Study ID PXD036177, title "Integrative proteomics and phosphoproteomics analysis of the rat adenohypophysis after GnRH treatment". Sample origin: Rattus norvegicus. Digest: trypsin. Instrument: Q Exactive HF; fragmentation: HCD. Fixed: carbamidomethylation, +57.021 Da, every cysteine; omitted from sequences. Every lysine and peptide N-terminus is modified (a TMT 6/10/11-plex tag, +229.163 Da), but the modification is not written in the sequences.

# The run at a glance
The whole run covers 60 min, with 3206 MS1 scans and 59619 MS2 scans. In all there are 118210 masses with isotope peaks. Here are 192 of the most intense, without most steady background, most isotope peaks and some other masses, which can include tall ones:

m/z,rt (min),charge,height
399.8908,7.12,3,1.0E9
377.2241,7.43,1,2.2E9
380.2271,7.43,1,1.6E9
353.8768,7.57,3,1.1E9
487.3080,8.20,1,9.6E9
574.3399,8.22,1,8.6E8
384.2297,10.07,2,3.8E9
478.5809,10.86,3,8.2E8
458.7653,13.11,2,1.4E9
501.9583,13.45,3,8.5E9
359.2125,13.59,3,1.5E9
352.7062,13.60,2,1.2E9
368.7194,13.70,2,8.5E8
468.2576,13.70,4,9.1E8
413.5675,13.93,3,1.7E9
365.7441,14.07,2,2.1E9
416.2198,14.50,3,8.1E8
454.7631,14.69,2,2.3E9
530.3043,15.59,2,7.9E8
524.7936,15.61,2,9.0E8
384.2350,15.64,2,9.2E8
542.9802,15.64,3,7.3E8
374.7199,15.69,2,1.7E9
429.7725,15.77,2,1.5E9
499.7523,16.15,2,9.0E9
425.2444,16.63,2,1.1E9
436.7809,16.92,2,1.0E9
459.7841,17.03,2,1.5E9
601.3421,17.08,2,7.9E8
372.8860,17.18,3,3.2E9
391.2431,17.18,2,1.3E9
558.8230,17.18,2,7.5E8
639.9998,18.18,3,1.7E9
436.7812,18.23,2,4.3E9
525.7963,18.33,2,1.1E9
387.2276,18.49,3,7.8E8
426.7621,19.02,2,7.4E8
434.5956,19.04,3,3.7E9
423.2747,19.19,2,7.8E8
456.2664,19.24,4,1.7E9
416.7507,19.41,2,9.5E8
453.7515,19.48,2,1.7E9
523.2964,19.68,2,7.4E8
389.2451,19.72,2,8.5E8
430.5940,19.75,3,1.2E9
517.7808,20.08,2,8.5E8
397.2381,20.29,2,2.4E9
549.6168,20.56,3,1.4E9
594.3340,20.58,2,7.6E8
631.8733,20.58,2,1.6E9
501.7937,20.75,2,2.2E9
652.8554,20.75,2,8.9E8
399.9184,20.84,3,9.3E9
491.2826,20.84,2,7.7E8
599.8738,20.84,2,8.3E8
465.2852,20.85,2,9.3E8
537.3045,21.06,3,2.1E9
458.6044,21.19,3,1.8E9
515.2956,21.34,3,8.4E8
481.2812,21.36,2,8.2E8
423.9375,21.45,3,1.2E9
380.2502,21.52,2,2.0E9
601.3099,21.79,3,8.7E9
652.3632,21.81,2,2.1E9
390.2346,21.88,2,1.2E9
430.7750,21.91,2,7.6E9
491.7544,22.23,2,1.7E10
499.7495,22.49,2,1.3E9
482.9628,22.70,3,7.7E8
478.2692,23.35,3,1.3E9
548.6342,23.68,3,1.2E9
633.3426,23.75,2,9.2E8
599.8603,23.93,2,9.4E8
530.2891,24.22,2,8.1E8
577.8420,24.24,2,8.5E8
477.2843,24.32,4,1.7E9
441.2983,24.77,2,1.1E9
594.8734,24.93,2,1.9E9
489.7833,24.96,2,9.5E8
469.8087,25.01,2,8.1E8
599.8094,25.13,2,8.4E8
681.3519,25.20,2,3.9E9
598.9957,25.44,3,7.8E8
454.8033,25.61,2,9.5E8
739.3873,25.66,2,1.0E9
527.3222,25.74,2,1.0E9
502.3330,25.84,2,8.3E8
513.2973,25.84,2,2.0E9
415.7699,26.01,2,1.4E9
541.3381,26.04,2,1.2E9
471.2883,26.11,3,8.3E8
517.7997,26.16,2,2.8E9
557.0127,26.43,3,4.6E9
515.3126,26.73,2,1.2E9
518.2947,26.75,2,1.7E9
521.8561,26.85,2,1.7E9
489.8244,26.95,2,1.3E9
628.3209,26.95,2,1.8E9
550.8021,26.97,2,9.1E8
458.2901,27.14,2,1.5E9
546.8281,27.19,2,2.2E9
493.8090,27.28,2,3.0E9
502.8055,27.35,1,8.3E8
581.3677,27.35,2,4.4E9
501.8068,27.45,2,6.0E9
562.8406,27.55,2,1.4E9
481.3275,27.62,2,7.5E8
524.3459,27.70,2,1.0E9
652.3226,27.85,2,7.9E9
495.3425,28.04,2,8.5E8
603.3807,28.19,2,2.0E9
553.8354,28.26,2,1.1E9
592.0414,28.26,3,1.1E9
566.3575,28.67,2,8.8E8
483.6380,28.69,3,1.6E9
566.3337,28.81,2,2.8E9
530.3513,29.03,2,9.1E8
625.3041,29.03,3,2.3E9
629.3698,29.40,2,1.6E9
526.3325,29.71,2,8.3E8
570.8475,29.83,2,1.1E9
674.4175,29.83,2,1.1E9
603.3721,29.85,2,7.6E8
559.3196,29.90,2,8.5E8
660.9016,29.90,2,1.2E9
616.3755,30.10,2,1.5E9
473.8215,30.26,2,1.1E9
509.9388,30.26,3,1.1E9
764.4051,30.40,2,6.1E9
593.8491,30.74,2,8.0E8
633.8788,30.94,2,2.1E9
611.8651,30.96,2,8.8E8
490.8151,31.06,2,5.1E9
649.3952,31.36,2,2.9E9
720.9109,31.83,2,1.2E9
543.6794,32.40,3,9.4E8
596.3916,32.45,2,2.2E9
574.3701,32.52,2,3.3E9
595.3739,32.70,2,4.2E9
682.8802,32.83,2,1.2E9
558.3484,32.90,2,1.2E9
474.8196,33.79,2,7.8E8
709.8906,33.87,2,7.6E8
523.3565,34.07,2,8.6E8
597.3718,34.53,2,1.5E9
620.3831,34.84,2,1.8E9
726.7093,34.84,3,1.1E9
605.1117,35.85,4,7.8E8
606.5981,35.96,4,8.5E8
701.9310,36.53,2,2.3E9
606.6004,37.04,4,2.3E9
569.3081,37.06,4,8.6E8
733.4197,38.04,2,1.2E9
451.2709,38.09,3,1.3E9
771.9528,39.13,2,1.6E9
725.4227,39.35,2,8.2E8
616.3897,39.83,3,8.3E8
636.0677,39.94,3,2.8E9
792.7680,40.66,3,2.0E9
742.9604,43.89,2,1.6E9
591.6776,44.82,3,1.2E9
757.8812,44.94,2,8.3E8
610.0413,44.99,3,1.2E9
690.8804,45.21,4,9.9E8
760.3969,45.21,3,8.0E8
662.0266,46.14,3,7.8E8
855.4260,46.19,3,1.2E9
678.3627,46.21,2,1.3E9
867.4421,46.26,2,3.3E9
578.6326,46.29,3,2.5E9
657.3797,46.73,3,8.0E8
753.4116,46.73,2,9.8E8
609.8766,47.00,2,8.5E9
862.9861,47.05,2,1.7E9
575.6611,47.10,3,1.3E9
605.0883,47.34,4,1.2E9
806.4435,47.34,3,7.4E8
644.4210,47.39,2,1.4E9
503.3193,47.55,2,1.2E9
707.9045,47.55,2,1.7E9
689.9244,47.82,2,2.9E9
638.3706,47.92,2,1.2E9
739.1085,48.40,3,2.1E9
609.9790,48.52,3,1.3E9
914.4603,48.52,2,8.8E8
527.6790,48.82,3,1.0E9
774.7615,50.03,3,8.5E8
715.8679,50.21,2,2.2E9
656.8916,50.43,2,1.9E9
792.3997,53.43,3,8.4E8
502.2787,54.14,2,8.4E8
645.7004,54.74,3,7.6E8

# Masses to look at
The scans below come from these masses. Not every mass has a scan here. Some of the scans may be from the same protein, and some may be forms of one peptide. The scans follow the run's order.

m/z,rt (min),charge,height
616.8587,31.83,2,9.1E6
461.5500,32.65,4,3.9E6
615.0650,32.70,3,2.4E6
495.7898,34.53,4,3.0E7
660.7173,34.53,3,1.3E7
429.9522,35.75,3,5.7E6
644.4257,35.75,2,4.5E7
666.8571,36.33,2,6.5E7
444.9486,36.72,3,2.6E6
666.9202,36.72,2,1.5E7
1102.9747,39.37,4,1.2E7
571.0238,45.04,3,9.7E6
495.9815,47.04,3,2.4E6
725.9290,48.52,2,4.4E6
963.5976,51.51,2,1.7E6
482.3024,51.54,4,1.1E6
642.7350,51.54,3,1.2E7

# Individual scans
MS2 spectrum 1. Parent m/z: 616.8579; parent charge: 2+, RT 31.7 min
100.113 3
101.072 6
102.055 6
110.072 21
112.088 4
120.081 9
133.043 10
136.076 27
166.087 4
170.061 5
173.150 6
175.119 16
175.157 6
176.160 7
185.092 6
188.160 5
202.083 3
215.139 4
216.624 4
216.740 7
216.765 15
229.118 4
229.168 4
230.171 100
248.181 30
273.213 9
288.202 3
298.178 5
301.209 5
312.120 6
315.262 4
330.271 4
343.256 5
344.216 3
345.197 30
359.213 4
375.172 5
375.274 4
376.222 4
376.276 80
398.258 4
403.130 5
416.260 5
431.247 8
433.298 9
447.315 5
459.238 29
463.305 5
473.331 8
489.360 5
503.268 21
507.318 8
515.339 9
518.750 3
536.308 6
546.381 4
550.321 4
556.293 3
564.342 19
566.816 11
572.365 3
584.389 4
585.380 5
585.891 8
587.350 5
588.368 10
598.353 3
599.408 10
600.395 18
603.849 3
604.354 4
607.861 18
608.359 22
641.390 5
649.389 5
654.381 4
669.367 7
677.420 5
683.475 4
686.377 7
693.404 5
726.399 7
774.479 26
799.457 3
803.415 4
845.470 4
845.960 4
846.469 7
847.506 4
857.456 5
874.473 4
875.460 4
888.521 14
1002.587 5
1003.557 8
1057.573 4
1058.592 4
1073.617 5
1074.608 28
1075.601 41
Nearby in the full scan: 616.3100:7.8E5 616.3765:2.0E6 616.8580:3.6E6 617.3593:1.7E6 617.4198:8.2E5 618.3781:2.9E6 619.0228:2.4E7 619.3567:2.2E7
Ion assignments: y1 (376.276), y2 (507.318), y3 (564.342), y4 (677.420), y5 (774.479), y6 (888.521), b1 (345.197), b2 (459.238), b3 (556.293), b4 (669.367), b5 (726.399), b6 (857.456), a2 (431.247), parent-H2O^2 (607.861), tag ion (230.171), parent-H2O^2 13C (608.359)
Proposed peptides: {"DNPLGMK": "99%"}
Source protein: Ubiquitin carboxyl-terminal hydrolase 4 (Usp4, B2GUZ1)

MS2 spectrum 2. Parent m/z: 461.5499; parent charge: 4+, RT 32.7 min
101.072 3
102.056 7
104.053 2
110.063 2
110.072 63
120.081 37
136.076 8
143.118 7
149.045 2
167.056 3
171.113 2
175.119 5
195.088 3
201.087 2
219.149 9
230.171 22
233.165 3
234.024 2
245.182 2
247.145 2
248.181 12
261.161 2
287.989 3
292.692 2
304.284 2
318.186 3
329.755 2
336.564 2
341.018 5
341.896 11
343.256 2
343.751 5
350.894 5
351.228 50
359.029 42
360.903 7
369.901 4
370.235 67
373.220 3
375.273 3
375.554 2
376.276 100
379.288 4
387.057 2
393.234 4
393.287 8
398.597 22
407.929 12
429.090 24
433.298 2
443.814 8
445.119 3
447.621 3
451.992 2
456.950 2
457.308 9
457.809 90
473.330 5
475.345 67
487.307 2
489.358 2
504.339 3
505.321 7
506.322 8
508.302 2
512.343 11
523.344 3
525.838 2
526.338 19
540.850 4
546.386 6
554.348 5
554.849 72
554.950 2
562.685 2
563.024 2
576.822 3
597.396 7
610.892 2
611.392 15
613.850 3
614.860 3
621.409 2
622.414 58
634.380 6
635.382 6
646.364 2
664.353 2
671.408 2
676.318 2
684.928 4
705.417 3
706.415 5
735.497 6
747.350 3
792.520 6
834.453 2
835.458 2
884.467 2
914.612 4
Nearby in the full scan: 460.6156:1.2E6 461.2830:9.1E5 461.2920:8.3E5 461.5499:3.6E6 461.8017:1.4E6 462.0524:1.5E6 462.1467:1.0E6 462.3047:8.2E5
Ion assignments: y1 (376.276), y2 (475.345), y3 (622.414), y4 (735.497), y5 (792.520), b2^2 (343.751), b3^2 (393.287), b4 (914.612), b4^2 (457.809), b5^2 (526.338), b5^3 (351.228), b6^2 (554.849), b6^3 (370.235), b7^2 (611.392), b7^3 (407.929), b8^2 (684.928), b8^3 (456.950), int GL-CO (143.118), int GL (171.113), int HG (195.088), int FV-CO (219.149), int LF-CO (233.165), int FV (247.145), int LF (261.161), imm. E (102.056), imm. H (110.072), imm. F (120.081), tag ion (230.171)
Proposed peptides: {"KVVEHGLFVK": "99%"}
Source protein: Ubiquitin carboxyl-terminal hydrolase 4 (Usp4, B2GUZ1)

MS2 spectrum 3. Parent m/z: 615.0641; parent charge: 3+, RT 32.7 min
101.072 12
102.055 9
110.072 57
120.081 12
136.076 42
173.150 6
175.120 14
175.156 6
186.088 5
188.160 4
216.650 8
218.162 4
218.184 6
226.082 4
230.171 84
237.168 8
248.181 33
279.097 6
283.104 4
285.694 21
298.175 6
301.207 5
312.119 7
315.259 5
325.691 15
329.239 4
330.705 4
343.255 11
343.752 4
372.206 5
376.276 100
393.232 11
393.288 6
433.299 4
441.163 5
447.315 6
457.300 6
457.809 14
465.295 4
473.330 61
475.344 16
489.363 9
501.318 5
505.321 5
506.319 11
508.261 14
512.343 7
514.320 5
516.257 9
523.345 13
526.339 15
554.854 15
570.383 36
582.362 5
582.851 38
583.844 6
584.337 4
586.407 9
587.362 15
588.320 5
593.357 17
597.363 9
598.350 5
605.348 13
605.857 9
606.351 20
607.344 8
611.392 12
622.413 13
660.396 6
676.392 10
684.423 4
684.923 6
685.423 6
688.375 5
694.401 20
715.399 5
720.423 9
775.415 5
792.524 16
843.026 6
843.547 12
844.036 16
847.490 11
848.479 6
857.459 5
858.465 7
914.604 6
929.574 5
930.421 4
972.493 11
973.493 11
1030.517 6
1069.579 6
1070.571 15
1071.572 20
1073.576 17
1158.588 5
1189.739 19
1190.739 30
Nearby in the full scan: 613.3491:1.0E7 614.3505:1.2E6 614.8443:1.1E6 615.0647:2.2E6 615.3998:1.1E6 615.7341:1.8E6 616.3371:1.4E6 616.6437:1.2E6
The same neutral mass as scan 2, in a different charge state and at about the same time. Shared peaks include that scan's b5^2, b6^2, b7^2, b8^2, y1, y2, y3 and y5.
Ion assignments: y1 (376.276), y2 (475.344), y3 (622.413), y5 (792.524), y6 (929.574), y6^2 (465.295), b2^2 (343.752), b3^2 (393.288), b4 (914.604), b4^2 (457.809), b5^2 (526.339), b6^2 (554.854), b7^2 (611.392), b8^2 (684.923), imm. E (102.055), imm. H (110.072), imm. F (120.081), tag ion (230.171), b8^2 13C (685.423)
Proposed peptides: {"KVVEHGLFVK": "99%"}
Source protein: Ubiquitin carboxyl-terminal hydrolase 4 (Usp4, B2GUZ1)

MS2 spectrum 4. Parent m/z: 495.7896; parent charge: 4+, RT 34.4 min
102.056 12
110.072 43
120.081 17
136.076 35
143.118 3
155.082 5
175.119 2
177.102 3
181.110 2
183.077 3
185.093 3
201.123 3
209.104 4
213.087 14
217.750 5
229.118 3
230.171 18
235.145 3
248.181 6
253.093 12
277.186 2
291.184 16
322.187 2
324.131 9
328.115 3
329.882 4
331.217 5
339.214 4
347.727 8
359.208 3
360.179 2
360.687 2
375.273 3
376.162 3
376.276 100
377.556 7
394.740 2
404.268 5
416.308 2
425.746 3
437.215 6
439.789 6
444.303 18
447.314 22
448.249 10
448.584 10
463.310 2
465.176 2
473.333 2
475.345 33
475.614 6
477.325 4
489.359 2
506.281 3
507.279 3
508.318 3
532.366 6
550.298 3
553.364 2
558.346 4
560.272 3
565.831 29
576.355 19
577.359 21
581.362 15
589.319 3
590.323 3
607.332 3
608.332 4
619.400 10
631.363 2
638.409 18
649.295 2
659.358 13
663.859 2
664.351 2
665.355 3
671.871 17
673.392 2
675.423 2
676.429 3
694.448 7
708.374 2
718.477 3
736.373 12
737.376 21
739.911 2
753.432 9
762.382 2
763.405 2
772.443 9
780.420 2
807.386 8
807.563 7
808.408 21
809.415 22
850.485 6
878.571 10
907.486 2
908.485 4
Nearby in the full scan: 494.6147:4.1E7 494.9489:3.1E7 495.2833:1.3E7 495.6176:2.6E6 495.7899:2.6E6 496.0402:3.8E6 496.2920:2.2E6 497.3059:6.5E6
Ion assignments: y1 (376.276), y2 (475.345), y3 (638.409), y4 (753.432), y5 (850.485), y5^2 (425.746), b1 (331.217), b2 (444.303), b3 (581.362), b3^2 (291.184), b4 (694.448), b4^2 (347.727), b5^2 (404.268), b6 (878.571), b6^2 (439.789), b7^2 (508.318), b7^3 (339.214), b8^2 (565.831), b8^3 (377.556), b10^2 (671.871), b10^3 (448.249), b4-H2O (676.429), a2 (416.308), a3 (553.364), int AH-CO (181.110), int DP-CO (185.093), int AH (209.104), int DP (213.087), int HD (253.093), int LAH (322.187), int AHD (324.131), int DPD (328.115), int LAHD (437.215), int HDPD (465.176), imm. H (110.072), imm. Y (136.076), tag ion (230.171), b10^3 13C (448.584)
Proposed peptides: {"TIHLLAHDPDYVK": "99%"}
Source protein: Sister chromatid cohesion protein PDS5 homolog B (Pds5b, Q6TRW4)

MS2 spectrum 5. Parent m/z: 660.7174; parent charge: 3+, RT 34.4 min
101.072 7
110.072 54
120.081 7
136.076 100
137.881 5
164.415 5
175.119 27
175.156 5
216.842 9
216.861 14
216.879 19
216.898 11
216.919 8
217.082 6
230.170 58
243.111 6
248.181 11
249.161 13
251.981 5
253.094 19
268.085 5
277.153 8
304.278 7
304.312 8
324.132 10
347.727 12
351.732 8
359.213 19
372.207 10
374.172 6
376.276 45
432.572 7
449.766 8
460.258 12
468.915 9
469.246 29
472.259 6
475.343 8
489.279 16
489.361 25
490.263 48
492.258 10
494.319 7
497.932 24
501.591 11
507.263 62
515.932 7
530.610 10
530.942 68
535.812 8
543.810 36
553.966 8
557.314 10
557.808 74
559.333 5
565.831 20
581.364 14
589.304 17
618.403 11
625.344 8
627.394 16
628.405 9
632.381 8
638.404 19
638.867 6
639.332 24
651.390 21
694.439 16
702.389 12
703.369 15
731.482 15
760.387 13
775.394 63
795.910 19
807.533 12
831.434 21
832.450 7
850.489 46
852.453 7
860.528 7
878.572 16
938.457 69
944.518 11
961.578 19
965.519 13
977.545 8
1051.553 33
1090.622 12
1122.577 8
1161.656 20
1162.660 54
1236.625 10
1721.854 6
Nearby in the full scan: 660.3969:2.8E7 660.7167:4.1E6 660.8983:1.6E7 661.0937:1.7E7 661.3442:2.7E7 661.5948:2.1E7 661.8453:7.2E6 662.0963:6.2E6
Same neutral mass as scan 4, in a different charge state and at about the same time. Recurring here: that scan's b4, b4^2, b6, b8^2, y1, y2, y3 and y5.
Ion assignments: y1 (376.276), y2 (475.343), y3 (638.404), y5 (850.489), y6 (965.519), b3 (581.364), b4 (694.439), b4^2 (347.727), b5 (807.533), b6 (878.572), b8^2 (565.831), int AHD (324.132), imm. H (110.072), imm. Y (136.076), tag ion (230.170)
Proposed peptides: {"TIHLLAHDPDYVK": "99%"}
Source protein: Sister chromatid cohesion protein PDS5 homolog B (Pds5b, Q6TRW4)

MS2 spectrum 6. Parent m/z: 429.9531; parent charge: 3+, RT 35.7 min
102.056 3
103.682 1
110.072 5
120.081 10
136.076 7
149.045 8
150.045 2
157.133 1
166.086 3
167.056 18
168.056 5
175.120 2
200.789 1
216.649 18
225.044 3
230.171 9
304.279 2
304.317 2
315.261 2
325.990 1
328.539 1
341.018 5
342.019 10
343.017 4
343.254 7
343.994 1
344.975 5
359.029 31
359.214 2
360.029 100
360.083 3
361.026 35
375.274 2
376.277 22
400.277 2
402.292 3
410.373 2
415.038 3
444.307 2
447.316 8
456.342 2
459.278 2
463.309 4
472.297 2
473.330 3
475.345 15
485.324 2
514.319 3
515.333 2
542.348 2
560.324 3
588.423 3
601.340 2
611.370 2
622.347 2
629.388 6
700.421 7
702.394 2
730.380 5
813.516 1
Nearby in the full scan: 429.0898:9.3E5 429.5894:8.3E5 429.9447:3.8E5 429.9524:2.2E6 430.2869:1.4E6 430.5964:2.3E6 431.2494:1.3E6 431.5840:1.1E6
Ion assignments: y1 (376.277), y2 (475.345), y3 (588.423), b1 (343.254), b3 (485.324), b4 (542.348), b5 (629.388), b6 (700.421), b7 (813.516), b5-H2O (611.370), a1 (315.261), tag ion (230.171)
Proposed peptides: {"LAAGSAIVK": "99%"}
Source protein: Sister chromatid cohesion protein PDS5 homolog B (Pds5b, Q6TRW4)

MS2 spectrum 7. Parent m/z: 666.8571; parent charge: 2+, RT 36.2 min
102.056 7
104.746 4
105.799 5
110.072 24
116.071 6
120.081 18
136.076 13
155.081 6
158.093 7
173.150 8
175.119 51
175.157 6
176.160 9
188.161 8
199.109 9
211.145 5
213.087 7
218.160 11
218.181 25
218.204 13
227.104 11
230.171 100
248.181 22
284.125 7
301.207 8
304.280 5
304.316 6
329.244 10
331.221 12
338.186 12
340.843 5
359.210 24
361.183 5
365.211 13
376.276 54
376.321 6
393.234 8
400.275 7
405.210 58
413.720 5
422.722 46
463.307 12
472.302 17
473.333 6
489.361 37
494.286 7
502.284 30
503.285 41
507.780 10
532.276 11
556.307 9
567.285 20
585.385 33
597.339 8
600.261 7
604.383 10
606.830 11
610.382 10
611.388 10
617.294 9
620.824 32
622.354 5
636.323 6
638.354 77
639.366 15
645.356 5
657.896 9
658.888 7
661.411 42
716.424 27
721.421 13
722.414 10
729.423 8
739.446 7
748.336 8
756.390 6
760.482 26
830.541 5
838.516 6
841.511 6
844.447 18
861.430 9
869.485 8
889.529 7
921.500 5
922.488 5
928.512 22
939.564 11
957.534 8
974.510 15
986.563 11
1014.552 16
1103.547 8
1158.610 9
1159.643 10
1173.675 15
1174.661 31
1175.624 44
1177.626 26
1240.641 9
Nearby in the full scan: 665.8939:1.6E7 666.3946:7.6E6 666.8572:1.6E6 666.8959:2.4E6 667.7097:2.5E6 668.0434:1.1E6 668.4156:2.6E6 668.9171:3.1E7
Ion assignments: y1 (175.119), y3 (405.210), y5 (617.294), y6 (748.336), y7 (861.430), y8 (974.510), b1 (359.210), b2 (472.302), b3 (585.385), b4 (716.424), b6 (928.512), b8 (1158.610), y1-NH3 (158.093), y5-NH3 (600.261), a1 (331.221), imm. E (102.056), tag ion (230.171)
Proposed peptides: {"ELLMPDTER": "99%"}
Source protein: Importin 4 (Predicted), isoform CRA_b (Ipo4, A6KH24)
Another precursor seems to contribute: REVDDLGPEVGDIK/3 at m/z 667.38, with y2 (489.361), y4 (661.411), y5 (760.482), b5 (844.447), y6 (889.529), b6 (957.534), b7 (1014.552), b9 (1240.641)

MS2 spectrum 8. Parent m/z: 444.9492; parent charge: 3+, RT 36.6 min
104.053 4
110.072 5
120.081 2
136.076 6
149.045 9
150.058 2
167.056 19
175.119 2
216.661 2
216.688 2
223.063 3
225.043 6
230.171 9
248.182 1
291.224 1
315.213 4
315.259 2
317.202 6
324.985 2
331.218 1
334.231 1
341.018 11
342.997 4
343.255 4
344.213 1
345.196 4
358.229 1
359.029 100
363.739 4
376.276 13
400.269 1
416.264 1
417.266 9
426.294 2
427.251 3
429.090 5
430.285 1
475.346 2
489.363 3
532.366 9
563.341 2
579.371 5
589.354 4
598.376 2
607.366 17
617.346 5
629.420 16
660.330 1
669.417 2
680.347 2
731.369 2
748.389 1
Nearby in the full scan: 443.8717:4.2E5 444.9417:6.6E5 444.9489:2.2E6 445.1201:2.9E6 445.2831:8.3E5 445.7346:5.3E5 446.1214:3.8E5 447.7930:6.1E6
Ion assignments: y1 (376.276), y2 (475.346), y3 (532.366), y4 (629.420), y4^2 (315.213), y5^2 (363.739), b1 (343.255), b3 (607.366), b2-H2O (426.294), b3-H2O (589.354), a1 (315.259), a3 (579.371), imm. Y (136.076), tag ion (230.171)
Proposed peptides: {"ITYPPGVK": "99%"}
Source protein: Sister chromatid cohesion protein PDS5 homolog B (Pds5b, Q6TRW4)

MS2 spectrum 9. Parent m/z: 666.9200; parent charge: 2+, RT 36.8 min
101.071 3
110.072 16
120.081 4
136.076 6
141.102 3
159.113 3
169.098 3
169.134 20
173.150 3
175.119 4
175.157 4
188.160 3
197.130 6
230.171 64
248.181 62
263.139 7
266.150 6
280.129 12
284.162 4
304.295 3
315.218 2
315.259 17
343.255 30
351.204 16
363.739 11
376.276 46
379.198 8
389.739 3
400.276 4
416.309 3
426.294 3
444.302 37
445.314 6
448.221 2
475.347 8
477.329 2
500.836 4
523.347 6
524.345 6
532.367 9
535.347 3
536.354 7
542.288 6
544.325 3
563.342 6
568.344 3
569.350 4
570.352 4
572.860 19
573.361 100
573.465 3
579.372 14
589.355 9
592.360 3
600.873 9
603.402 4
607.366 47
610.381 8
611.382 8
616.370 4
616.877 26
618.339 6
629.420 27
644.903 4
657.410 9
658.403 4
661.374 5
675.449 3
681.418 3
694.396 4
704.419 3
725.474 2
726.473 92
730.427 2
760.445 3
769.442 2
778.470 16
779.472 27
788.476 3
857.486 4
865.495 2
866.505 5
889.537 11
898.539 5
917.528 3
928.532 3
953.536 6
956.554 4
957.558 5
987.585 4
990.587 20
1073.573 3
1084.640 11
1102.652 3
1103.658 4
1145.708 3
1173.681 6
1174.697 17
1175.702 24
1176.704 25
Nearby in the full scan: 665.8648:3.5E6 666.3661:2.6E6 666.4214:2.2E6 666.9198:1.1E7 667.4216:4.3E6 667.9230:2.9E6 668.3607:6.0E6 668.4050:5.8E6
The same neutral mass as scan 8, at another charge and at about the same time. The peaks in common include that scan's b1, b3, y1, y2, y3, y4 and y5^2.
Ion assignments: y1 (376.276), y2 (475.347), y3 (532.367), y4 (629.420), y5 (726.473), y5^2 (363.739), y6 (889.537), y7 (990.587), b1 (343.255), b2 (444.302), b3 (607.366), b4 (704.419), b7 (957.558), b2-H2O (426.294), b3-H2O (589.355), a1 (315.259), a2 (416.309), a3 (579.372), parent-NH3^2 (658.403), int PPGV (351.204), imm. Y (136.076), tag ion (230.171)
Proposed peptides: {"ITYPPGVK": "99%"}
Source protein: Sister chromatid cohesion protein PDS5 homolog B (Pds5b, Q6TRW4)

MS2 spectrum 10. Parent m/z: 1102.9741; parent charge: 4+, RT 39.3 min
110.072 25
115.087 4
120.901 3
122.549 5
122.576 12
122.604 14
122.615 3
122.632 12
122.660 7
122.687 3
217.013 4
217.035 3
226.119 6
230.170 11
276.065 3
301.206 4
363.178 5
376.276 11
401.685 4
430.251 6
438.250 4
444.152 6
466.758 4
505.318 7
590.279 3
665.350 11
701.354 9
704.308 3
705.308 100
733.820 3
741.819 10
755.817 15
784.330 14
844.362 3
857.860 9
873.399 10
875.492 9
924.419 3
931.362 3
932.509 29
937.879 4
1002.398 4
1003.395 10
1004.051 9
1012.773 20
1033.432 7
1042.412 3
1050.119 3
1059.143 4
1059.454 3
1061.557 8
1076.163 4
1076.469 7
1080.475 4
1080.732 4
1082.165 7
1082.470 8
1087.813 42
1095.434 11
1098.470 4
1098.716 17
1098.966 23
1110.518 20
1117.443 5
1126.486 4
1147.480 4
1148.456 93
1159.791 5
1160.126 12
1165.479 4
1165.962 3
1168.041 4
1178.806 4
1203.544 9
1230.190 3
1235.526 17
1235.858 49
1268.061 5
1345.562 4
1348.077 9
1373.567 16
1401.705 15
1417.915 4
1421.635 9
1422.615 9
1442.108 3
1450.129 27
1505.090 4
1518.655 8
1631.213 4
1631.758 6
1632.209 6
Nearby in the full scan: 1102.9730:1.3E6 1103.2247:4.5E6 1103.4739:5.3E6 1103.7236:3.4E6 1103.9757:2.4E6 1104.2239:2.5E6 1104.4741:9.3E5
Ion assignments: nothing assigned
Proposed peptides: no peptide assigned

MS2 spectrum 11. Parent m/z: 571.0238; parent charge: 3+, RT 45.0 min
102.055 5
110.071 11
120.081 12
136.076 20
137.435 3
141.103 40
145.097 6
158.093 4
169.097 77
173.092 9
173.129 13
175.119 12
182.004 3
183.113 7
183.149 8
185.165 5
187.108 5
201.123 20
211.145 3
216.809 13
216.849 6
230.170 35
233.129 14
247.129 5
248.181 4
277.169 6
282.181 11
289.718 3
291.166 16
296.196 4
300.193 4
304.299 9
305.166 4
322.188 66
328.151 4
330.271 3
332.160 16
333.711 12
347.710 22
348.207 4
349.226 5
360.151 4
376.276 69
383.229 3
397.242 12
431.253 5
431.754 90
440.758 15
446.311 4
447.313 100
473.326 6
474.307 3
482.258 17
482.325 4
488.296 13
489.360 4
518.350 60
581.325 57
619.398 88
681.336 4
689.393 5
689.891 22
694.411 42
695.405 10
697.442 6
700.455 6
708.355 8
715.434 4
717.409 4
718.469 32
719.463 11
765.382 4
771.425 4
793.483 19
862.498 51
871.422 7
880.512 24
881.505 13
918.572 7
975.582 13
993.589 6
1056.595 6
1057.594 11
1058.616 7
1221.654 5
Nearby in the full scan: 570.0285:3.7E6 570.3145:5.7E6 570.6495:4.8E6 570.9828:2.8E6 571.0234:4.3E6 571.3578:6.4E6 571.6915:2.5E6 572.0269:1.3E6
Ion assignments: y1 (376.276), y2 (447.313), y3 (518.350), y4 (619.398), y5 (718.469), y7 (918.572), b2 (482.258), b3 (581.325), b3^2 (291.166), b4 (694.411), b4^2 (347.710), b5 (793.483), b5^2 (397.242), b6 (880.512), b6^2 (440.758), b7 (993.589), y5-H2O (700.455), b6-H2O (862.498), b6-H2O^2 (431.754), b7-H2O (975.582), b7-H2O^2 (488.296), int TA-CO (145.097), int VS-H2O (169.097), int TA (173.092), int SI-CO (173.129), int SI-H2O (183.113), int VS (187.108), int SI (201.123), int IVS-H2O (282.181), int IVS (300.193), imm. H (110.071), tag ion (230.170)
Proposed peptides: {"HDVIVSIVTAAK": "99%"}
Source protein: Sister chromatid cohesion protein PDS5 homolog B (Pds5b, Q6TRW4)

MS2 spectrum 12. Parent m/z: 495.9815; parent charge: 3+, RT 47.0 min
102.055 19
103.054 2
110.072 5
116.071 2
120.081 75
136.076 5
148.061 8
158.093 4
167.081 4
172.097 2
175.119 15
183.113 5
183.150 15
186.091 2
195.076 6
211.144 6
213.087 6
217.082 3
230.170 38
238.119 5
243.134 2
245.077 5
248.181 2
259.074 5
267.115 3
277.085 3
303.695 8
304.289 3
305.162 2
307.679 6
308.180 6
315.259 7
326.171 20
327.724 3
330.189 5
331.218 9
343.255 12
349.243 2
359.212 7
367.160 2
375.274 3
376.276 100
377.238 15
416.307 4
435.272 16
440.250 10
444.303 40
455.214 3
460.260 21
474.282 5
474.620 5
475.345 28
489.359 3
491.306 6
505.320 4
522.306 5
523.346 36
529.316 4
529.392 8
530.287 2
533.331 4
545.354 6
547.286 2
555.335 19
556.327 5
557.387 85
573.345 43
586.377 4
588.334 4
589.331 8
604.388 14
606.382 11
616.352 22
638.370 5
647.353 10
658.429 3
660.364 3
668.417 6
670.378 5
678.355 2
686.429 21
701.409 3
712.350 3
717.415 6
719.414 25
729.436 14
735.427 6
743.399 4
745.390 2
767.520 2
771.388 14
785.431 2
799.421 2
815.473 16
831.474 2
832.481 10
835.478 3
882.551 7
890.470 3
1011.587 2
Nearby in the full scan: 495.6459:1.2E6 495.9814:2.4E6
Ion assignments: y1 (376.276), y2 (475.345), y3 (604.388), y4 (719.414), b1 (331.218), b2 (444.303), b3 (557.387), b5 (767.520), b6 (882.551), b7 (1011.587), y3-H2O (586.377), y4-H2O (701.409), y5-NH3 (815.473), a2 (416.307), a3 (529.392), int PLD (326.171), int PLDE (455.214), imm. E (102.055), tag ion (230.170)
Proposed peptides: {"TLIPLDEVK": "99%"}
Source protein: Importin 4 (Predicted), isoform CRA_b (Ipo4, A6KH24)

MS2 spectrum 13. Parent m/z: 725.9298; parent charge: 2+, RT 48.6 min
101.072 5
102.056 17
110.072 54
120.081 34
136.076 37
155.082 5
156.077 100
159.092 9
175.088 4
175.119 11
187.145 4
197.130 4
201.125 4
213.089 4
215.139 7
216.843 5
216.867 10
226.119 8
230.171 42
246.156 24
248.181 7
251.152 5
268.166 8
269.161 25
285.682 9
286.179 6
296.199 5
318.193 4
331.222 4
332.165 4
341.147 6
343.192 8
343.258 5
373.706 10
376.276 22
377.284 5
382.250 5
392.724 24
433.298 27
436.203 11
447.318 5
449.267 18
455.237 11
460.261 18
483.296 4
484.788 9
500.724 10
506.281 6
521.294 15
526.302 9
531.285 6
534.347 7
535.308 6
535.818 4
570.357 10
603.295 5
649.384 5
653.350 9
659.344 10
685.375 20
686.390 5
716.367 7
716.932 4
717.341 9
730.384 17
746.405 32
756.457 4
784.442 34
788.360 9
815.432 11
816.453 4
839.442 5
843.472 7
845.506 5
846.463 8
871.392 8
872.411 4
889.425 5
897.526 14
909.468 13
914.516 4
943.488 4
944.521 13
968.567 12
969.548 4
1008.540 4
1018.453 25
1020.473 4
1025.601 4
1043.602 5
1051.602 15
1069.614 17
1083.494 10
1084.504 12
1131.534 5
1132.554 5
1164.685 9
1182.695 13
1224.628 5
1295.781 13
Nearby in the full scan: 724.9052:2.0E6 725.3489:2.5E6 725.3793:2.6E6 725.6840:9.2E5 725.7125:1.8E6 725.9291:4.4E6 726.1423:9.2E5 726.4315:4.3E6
Ion assignments: y1 (156.077), y2 (269.161), y3 (382.250), y4 (483.296), b1 (331.222), b2 (460.261), b4 (685.375), b5 (784.442), b6 (897.526), b7 (968.567), b8 (1069.614), b9 (1182.695), b10 (1295.781), y2-H2O (251.152), b8-H2O (1051.602), b9-H2O (1164.685), parent-H2O^2 (716.932), int LAT-H2O (268.166), int LAT (286.179), imm. Q (101.072), imm. E (102.056), imm. H (110.072), tag ion (230.171)
Proposed peptides: {"TEPQVLATLLH": "99%"}
Source protein: Importin 4 (Predicted), isoform CRA_b (Ipo4, A6KH24)

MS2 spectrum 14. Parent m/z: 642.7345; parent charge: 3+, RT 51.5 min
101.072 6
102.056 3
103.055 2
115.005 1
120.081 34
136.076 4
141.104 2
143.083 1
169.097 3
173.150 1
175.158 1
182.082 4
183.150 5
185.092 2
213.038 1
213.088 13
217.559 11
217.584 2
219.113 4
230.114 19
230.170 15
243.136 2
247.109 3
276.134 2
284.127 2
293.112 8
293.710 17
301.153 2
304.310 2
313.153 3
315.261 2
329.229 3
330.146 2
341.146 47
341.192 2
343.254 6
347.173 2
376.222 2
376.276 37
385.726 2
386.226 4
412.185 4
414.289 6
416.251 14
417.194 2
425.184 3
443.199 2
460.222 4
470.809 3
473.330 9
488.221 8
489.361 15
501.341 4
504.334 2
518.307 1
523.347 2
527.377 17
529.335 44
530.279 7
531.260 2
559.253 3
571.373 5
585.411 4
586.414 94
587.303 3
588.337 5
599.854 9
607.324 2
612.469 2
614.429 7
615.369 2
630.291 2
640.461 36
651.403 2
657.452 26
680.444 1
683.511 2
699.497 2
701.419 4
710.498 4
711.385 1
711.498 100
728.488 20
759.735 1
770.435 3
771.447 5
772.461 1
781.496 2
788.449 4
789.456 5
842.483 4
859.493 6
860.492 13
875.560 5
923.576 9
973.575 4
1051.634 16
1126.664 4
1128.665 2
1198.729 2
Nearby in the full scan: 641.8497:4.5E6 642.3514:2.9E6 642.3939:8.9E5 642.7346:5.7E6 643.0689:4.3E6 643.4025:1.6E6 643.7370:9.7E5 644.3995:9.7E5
Ion assignments: y1 (376.276), y2 (489.361), y3 (586.414), y3^2 (293.710), y4 (657.452), y4^2 (329.229), y5 (728.488), y6 (875.560), b1 (343.254), b2 (414.289), b3 (527.377), b4 (640.461), b5 (711.498), b7 (923.576), b8 (1051.634), a1 (315.261), a4 (612.469), int AP-CO (141.104), int AA (143.083), int AP (169.097), int PD-CO (185.092), int PD (213.088), int FA (219.113), int QF (276.134), int APD (284.127), int PDQ (341.146), int QFA (347.173), int APDQ (412.185), int PDQFA (559.253), int PDQFAA (630.291), imm. Q (101.072), imm. F (120.081), tag ion (230.170)
Proposed peptides: {"IALLAPDQFAAPLK": "99%"}
Source protein: Sister chromatid cohesion protein PDS5 homolog B (Pds5b, Q6TRW4)

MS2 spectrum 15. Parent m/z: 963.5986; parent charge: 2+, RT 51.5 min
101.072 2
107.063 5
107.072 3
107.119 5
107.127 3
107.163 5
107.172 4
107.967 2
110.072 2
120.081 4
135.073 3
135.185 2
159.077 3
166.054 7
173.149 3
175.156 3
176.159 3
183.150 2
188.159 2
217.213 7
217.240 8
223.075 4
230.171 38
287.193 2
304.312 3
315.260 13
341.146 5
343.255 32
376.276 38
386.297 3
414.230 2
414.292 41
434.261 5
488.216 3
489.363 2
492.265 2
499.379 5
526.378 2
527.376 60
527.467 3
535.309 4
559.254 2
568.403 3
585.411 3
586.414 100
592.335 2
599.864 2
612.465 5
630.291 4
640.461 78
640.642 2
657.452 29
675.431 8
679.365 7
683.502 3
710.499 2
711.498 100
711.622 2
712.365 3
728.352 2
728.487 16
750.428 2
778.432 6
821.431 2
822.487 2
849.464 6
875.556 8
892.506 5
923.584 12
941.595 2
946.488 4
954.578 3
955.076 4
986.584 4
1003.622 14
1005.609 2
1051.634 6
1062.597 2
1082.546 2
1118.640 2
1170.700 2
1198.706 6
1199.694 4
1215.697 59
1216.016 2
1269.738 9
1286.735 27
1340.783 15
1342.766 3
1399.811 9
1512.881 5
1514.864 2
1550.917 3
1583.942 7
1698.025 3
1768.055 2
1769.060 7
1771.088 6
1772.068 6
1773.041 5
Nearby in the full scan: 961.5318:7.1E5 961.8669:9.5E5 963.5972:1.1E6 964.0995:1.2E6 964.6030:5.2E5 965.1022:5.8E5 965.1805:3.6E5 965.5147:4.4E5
Same neutral mass as scan 14, in a different charge state and at about the same time. Recurring here: that scan's b7, b8, y1, y2, y3, y4, y5 and y6.
Ion assignments: y1 (376.276), y2 (489.363), y3 (586.414), y4 (657.452), y5 (728.487), y6 (875.556), y7 (1003.622), y8 (1118.640), y9 (1215.697), y10 (1286.735), y11 (1399.811), y13 (1583.942), b1 (343.255), b2 (414.292), b3 (527.376), b4 (640.461), b5 (711.498), b7 (923.584), b8 (1051.634), b9 (1198.706), b10 (1269.738), b11 (1340.783), b13 (1550.917), y3-H2O (568.403), y7-NH3 (986.584), a1 (315.260), a2 (386.297), a3 (499.379), a4 (612.465), a5 (683.502), parent-NH3^2 (955.076), int PDQ (341.146), int PDQF (488.216), int PDQFA (559.254), int PDQFAA (630.291), imm. Q (101.072), imm. F (120.081), tag ion (230.171)
Proposed peptides: {"IALLAPDQFAAPLK": "99%"}
Source protein: Sister chromatid cohesion protein PDS5 homolog B (Pds5b, Q6TRW4)

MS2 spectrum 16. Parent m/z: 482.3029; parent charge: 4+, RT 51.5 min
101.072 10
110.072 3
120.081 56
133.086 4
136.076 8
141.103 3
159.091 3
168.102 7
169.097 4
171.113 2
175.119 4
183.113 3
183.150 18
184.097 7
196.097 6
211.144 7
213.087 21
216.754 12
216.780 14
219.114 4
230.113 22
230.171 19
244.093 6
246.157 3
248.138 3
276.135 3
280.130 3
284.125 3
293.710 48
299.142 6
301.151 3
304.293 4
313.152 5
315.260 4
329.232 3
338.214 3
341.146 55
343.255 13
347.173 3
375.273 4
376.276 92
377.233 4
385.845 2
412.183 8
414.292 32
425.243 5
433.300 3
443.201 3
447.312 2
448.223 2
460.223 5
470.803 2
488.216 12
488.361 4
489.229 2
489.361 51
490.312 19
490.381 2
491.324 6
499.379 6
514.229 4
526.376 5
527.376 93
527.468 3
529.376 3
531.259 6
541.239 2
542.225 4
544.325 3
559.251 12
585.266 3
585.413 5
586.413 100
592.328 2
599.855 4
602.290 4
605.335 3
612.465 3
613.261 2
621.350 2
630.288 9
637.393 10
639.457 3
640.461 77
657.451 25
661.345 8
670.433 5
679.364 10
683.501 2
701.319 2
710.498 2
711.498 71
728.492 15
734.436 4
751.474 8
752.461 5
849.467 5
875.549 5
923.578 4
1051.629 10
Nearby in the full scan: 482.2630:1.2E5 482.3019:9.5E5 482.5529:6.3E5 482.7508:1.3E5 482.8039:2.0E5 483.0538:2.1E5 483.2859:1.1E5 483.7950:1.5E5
Same neutral mass as scan 15, in a different charge state and at about the same time. Shared peaks include that scan's b7, b8, y1, y2, y3, y4, y5 and y6.
Ion assignments: y1 (376.276), y2 (489.361), y3 (586.413), y3^2 (293.710), y4 (657.451), y4^2 (329.232), y5 (728.492), y6 (875.549), b1 (343.255), b2 (414.292), b3 (527.376), b4 (640.461), b5 (711.498), b7 (923.578), b8 (1051.629), a1 (315.260), a3 (499.379), a4 (612.465), a5 (683.501), int AP-CO (141.103), int AP (169.097), int PL-CO (183.150), int PL (211.144), int PD (213.087), int FA (219.114), int DQ (244.093), int QF-CO (248.138), int QF (276.135), int APD (284.125), int PDQ (341.146), int QFA (347.173), int APDQ (412.183), int PDQF (488.216), int PDQFA (559.251), int PDQFAA (630.288), imm. Q (101.072), imm. F (120.081), tag ion (230.171)
Proposed peptides: {"IALLAPDQFAAPLK": "99%"}
Source protein: Sister chromatid cohesion protein PDS5 homolog B (Pds5b, Q6TRW4)

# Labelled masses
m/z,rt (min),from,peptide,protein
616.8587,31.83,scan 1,DNPLGMK,Usp4
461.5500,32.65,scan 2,KVVEHGLFVK,Usp4
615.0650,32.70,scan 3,KVVEHGLFVK,Usp4
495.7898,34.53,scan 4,TIHLLAHDPDYVK,Pds5b
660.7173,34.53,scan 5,TIHLLAHDPDYVK,Pds5b
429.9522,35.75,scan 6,LAAGSAIVK,Pds5b
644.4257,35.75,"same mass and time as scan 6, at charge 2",LAAGSAIVK,Pds5b
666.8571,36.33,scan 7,ELLMPDTER,Ipo4
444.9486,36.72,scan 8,ITYPPGVK,Pds5b
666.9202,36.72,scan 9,ITYPPGVK,Pds5b
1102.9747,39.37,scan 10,not assigned,-
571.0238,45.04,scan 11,HDVIVSIVTAAK,Pds5b
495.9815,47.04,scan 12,TLIPLDEVK,Ipo4
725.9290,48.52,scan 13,TEPQVLATLLH,Ipo4
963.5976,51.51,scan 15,IALLAPDQFAAPLK,Pds5b
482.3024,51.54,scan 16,IALLAPDQFAAPLK,Pds5b
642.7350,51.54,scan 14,IALLAPDQFAAPLK,Pds5b

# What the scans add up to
- Scans 1, 2 and 3: 2 peptides of Ubiquitin carboxyl-terminal hydrolase 4 (Usp4, B2GUZ1). These scans cover residues 120-129 and 342-348 of its 961 residues.
- Scans 4, 5, 6, 8, 9, 11, 14, 15 and 16: 5 peptides of Sister chromatid cohesion protein PDS5 homolog B (Pds5b, Q6TRW4). These scans cover residues 13-20, 368-379, 773-786, 880-888 and 995-1007 of its 1447 residues.
- Scans 7, 12 and 13: 3 peptides of Importin 4 (Predicted), isoform CRA_b (Ipo4, A6KH24). These scans cover residues 12-20, 212-220 and 977-987 of its 1081 residues.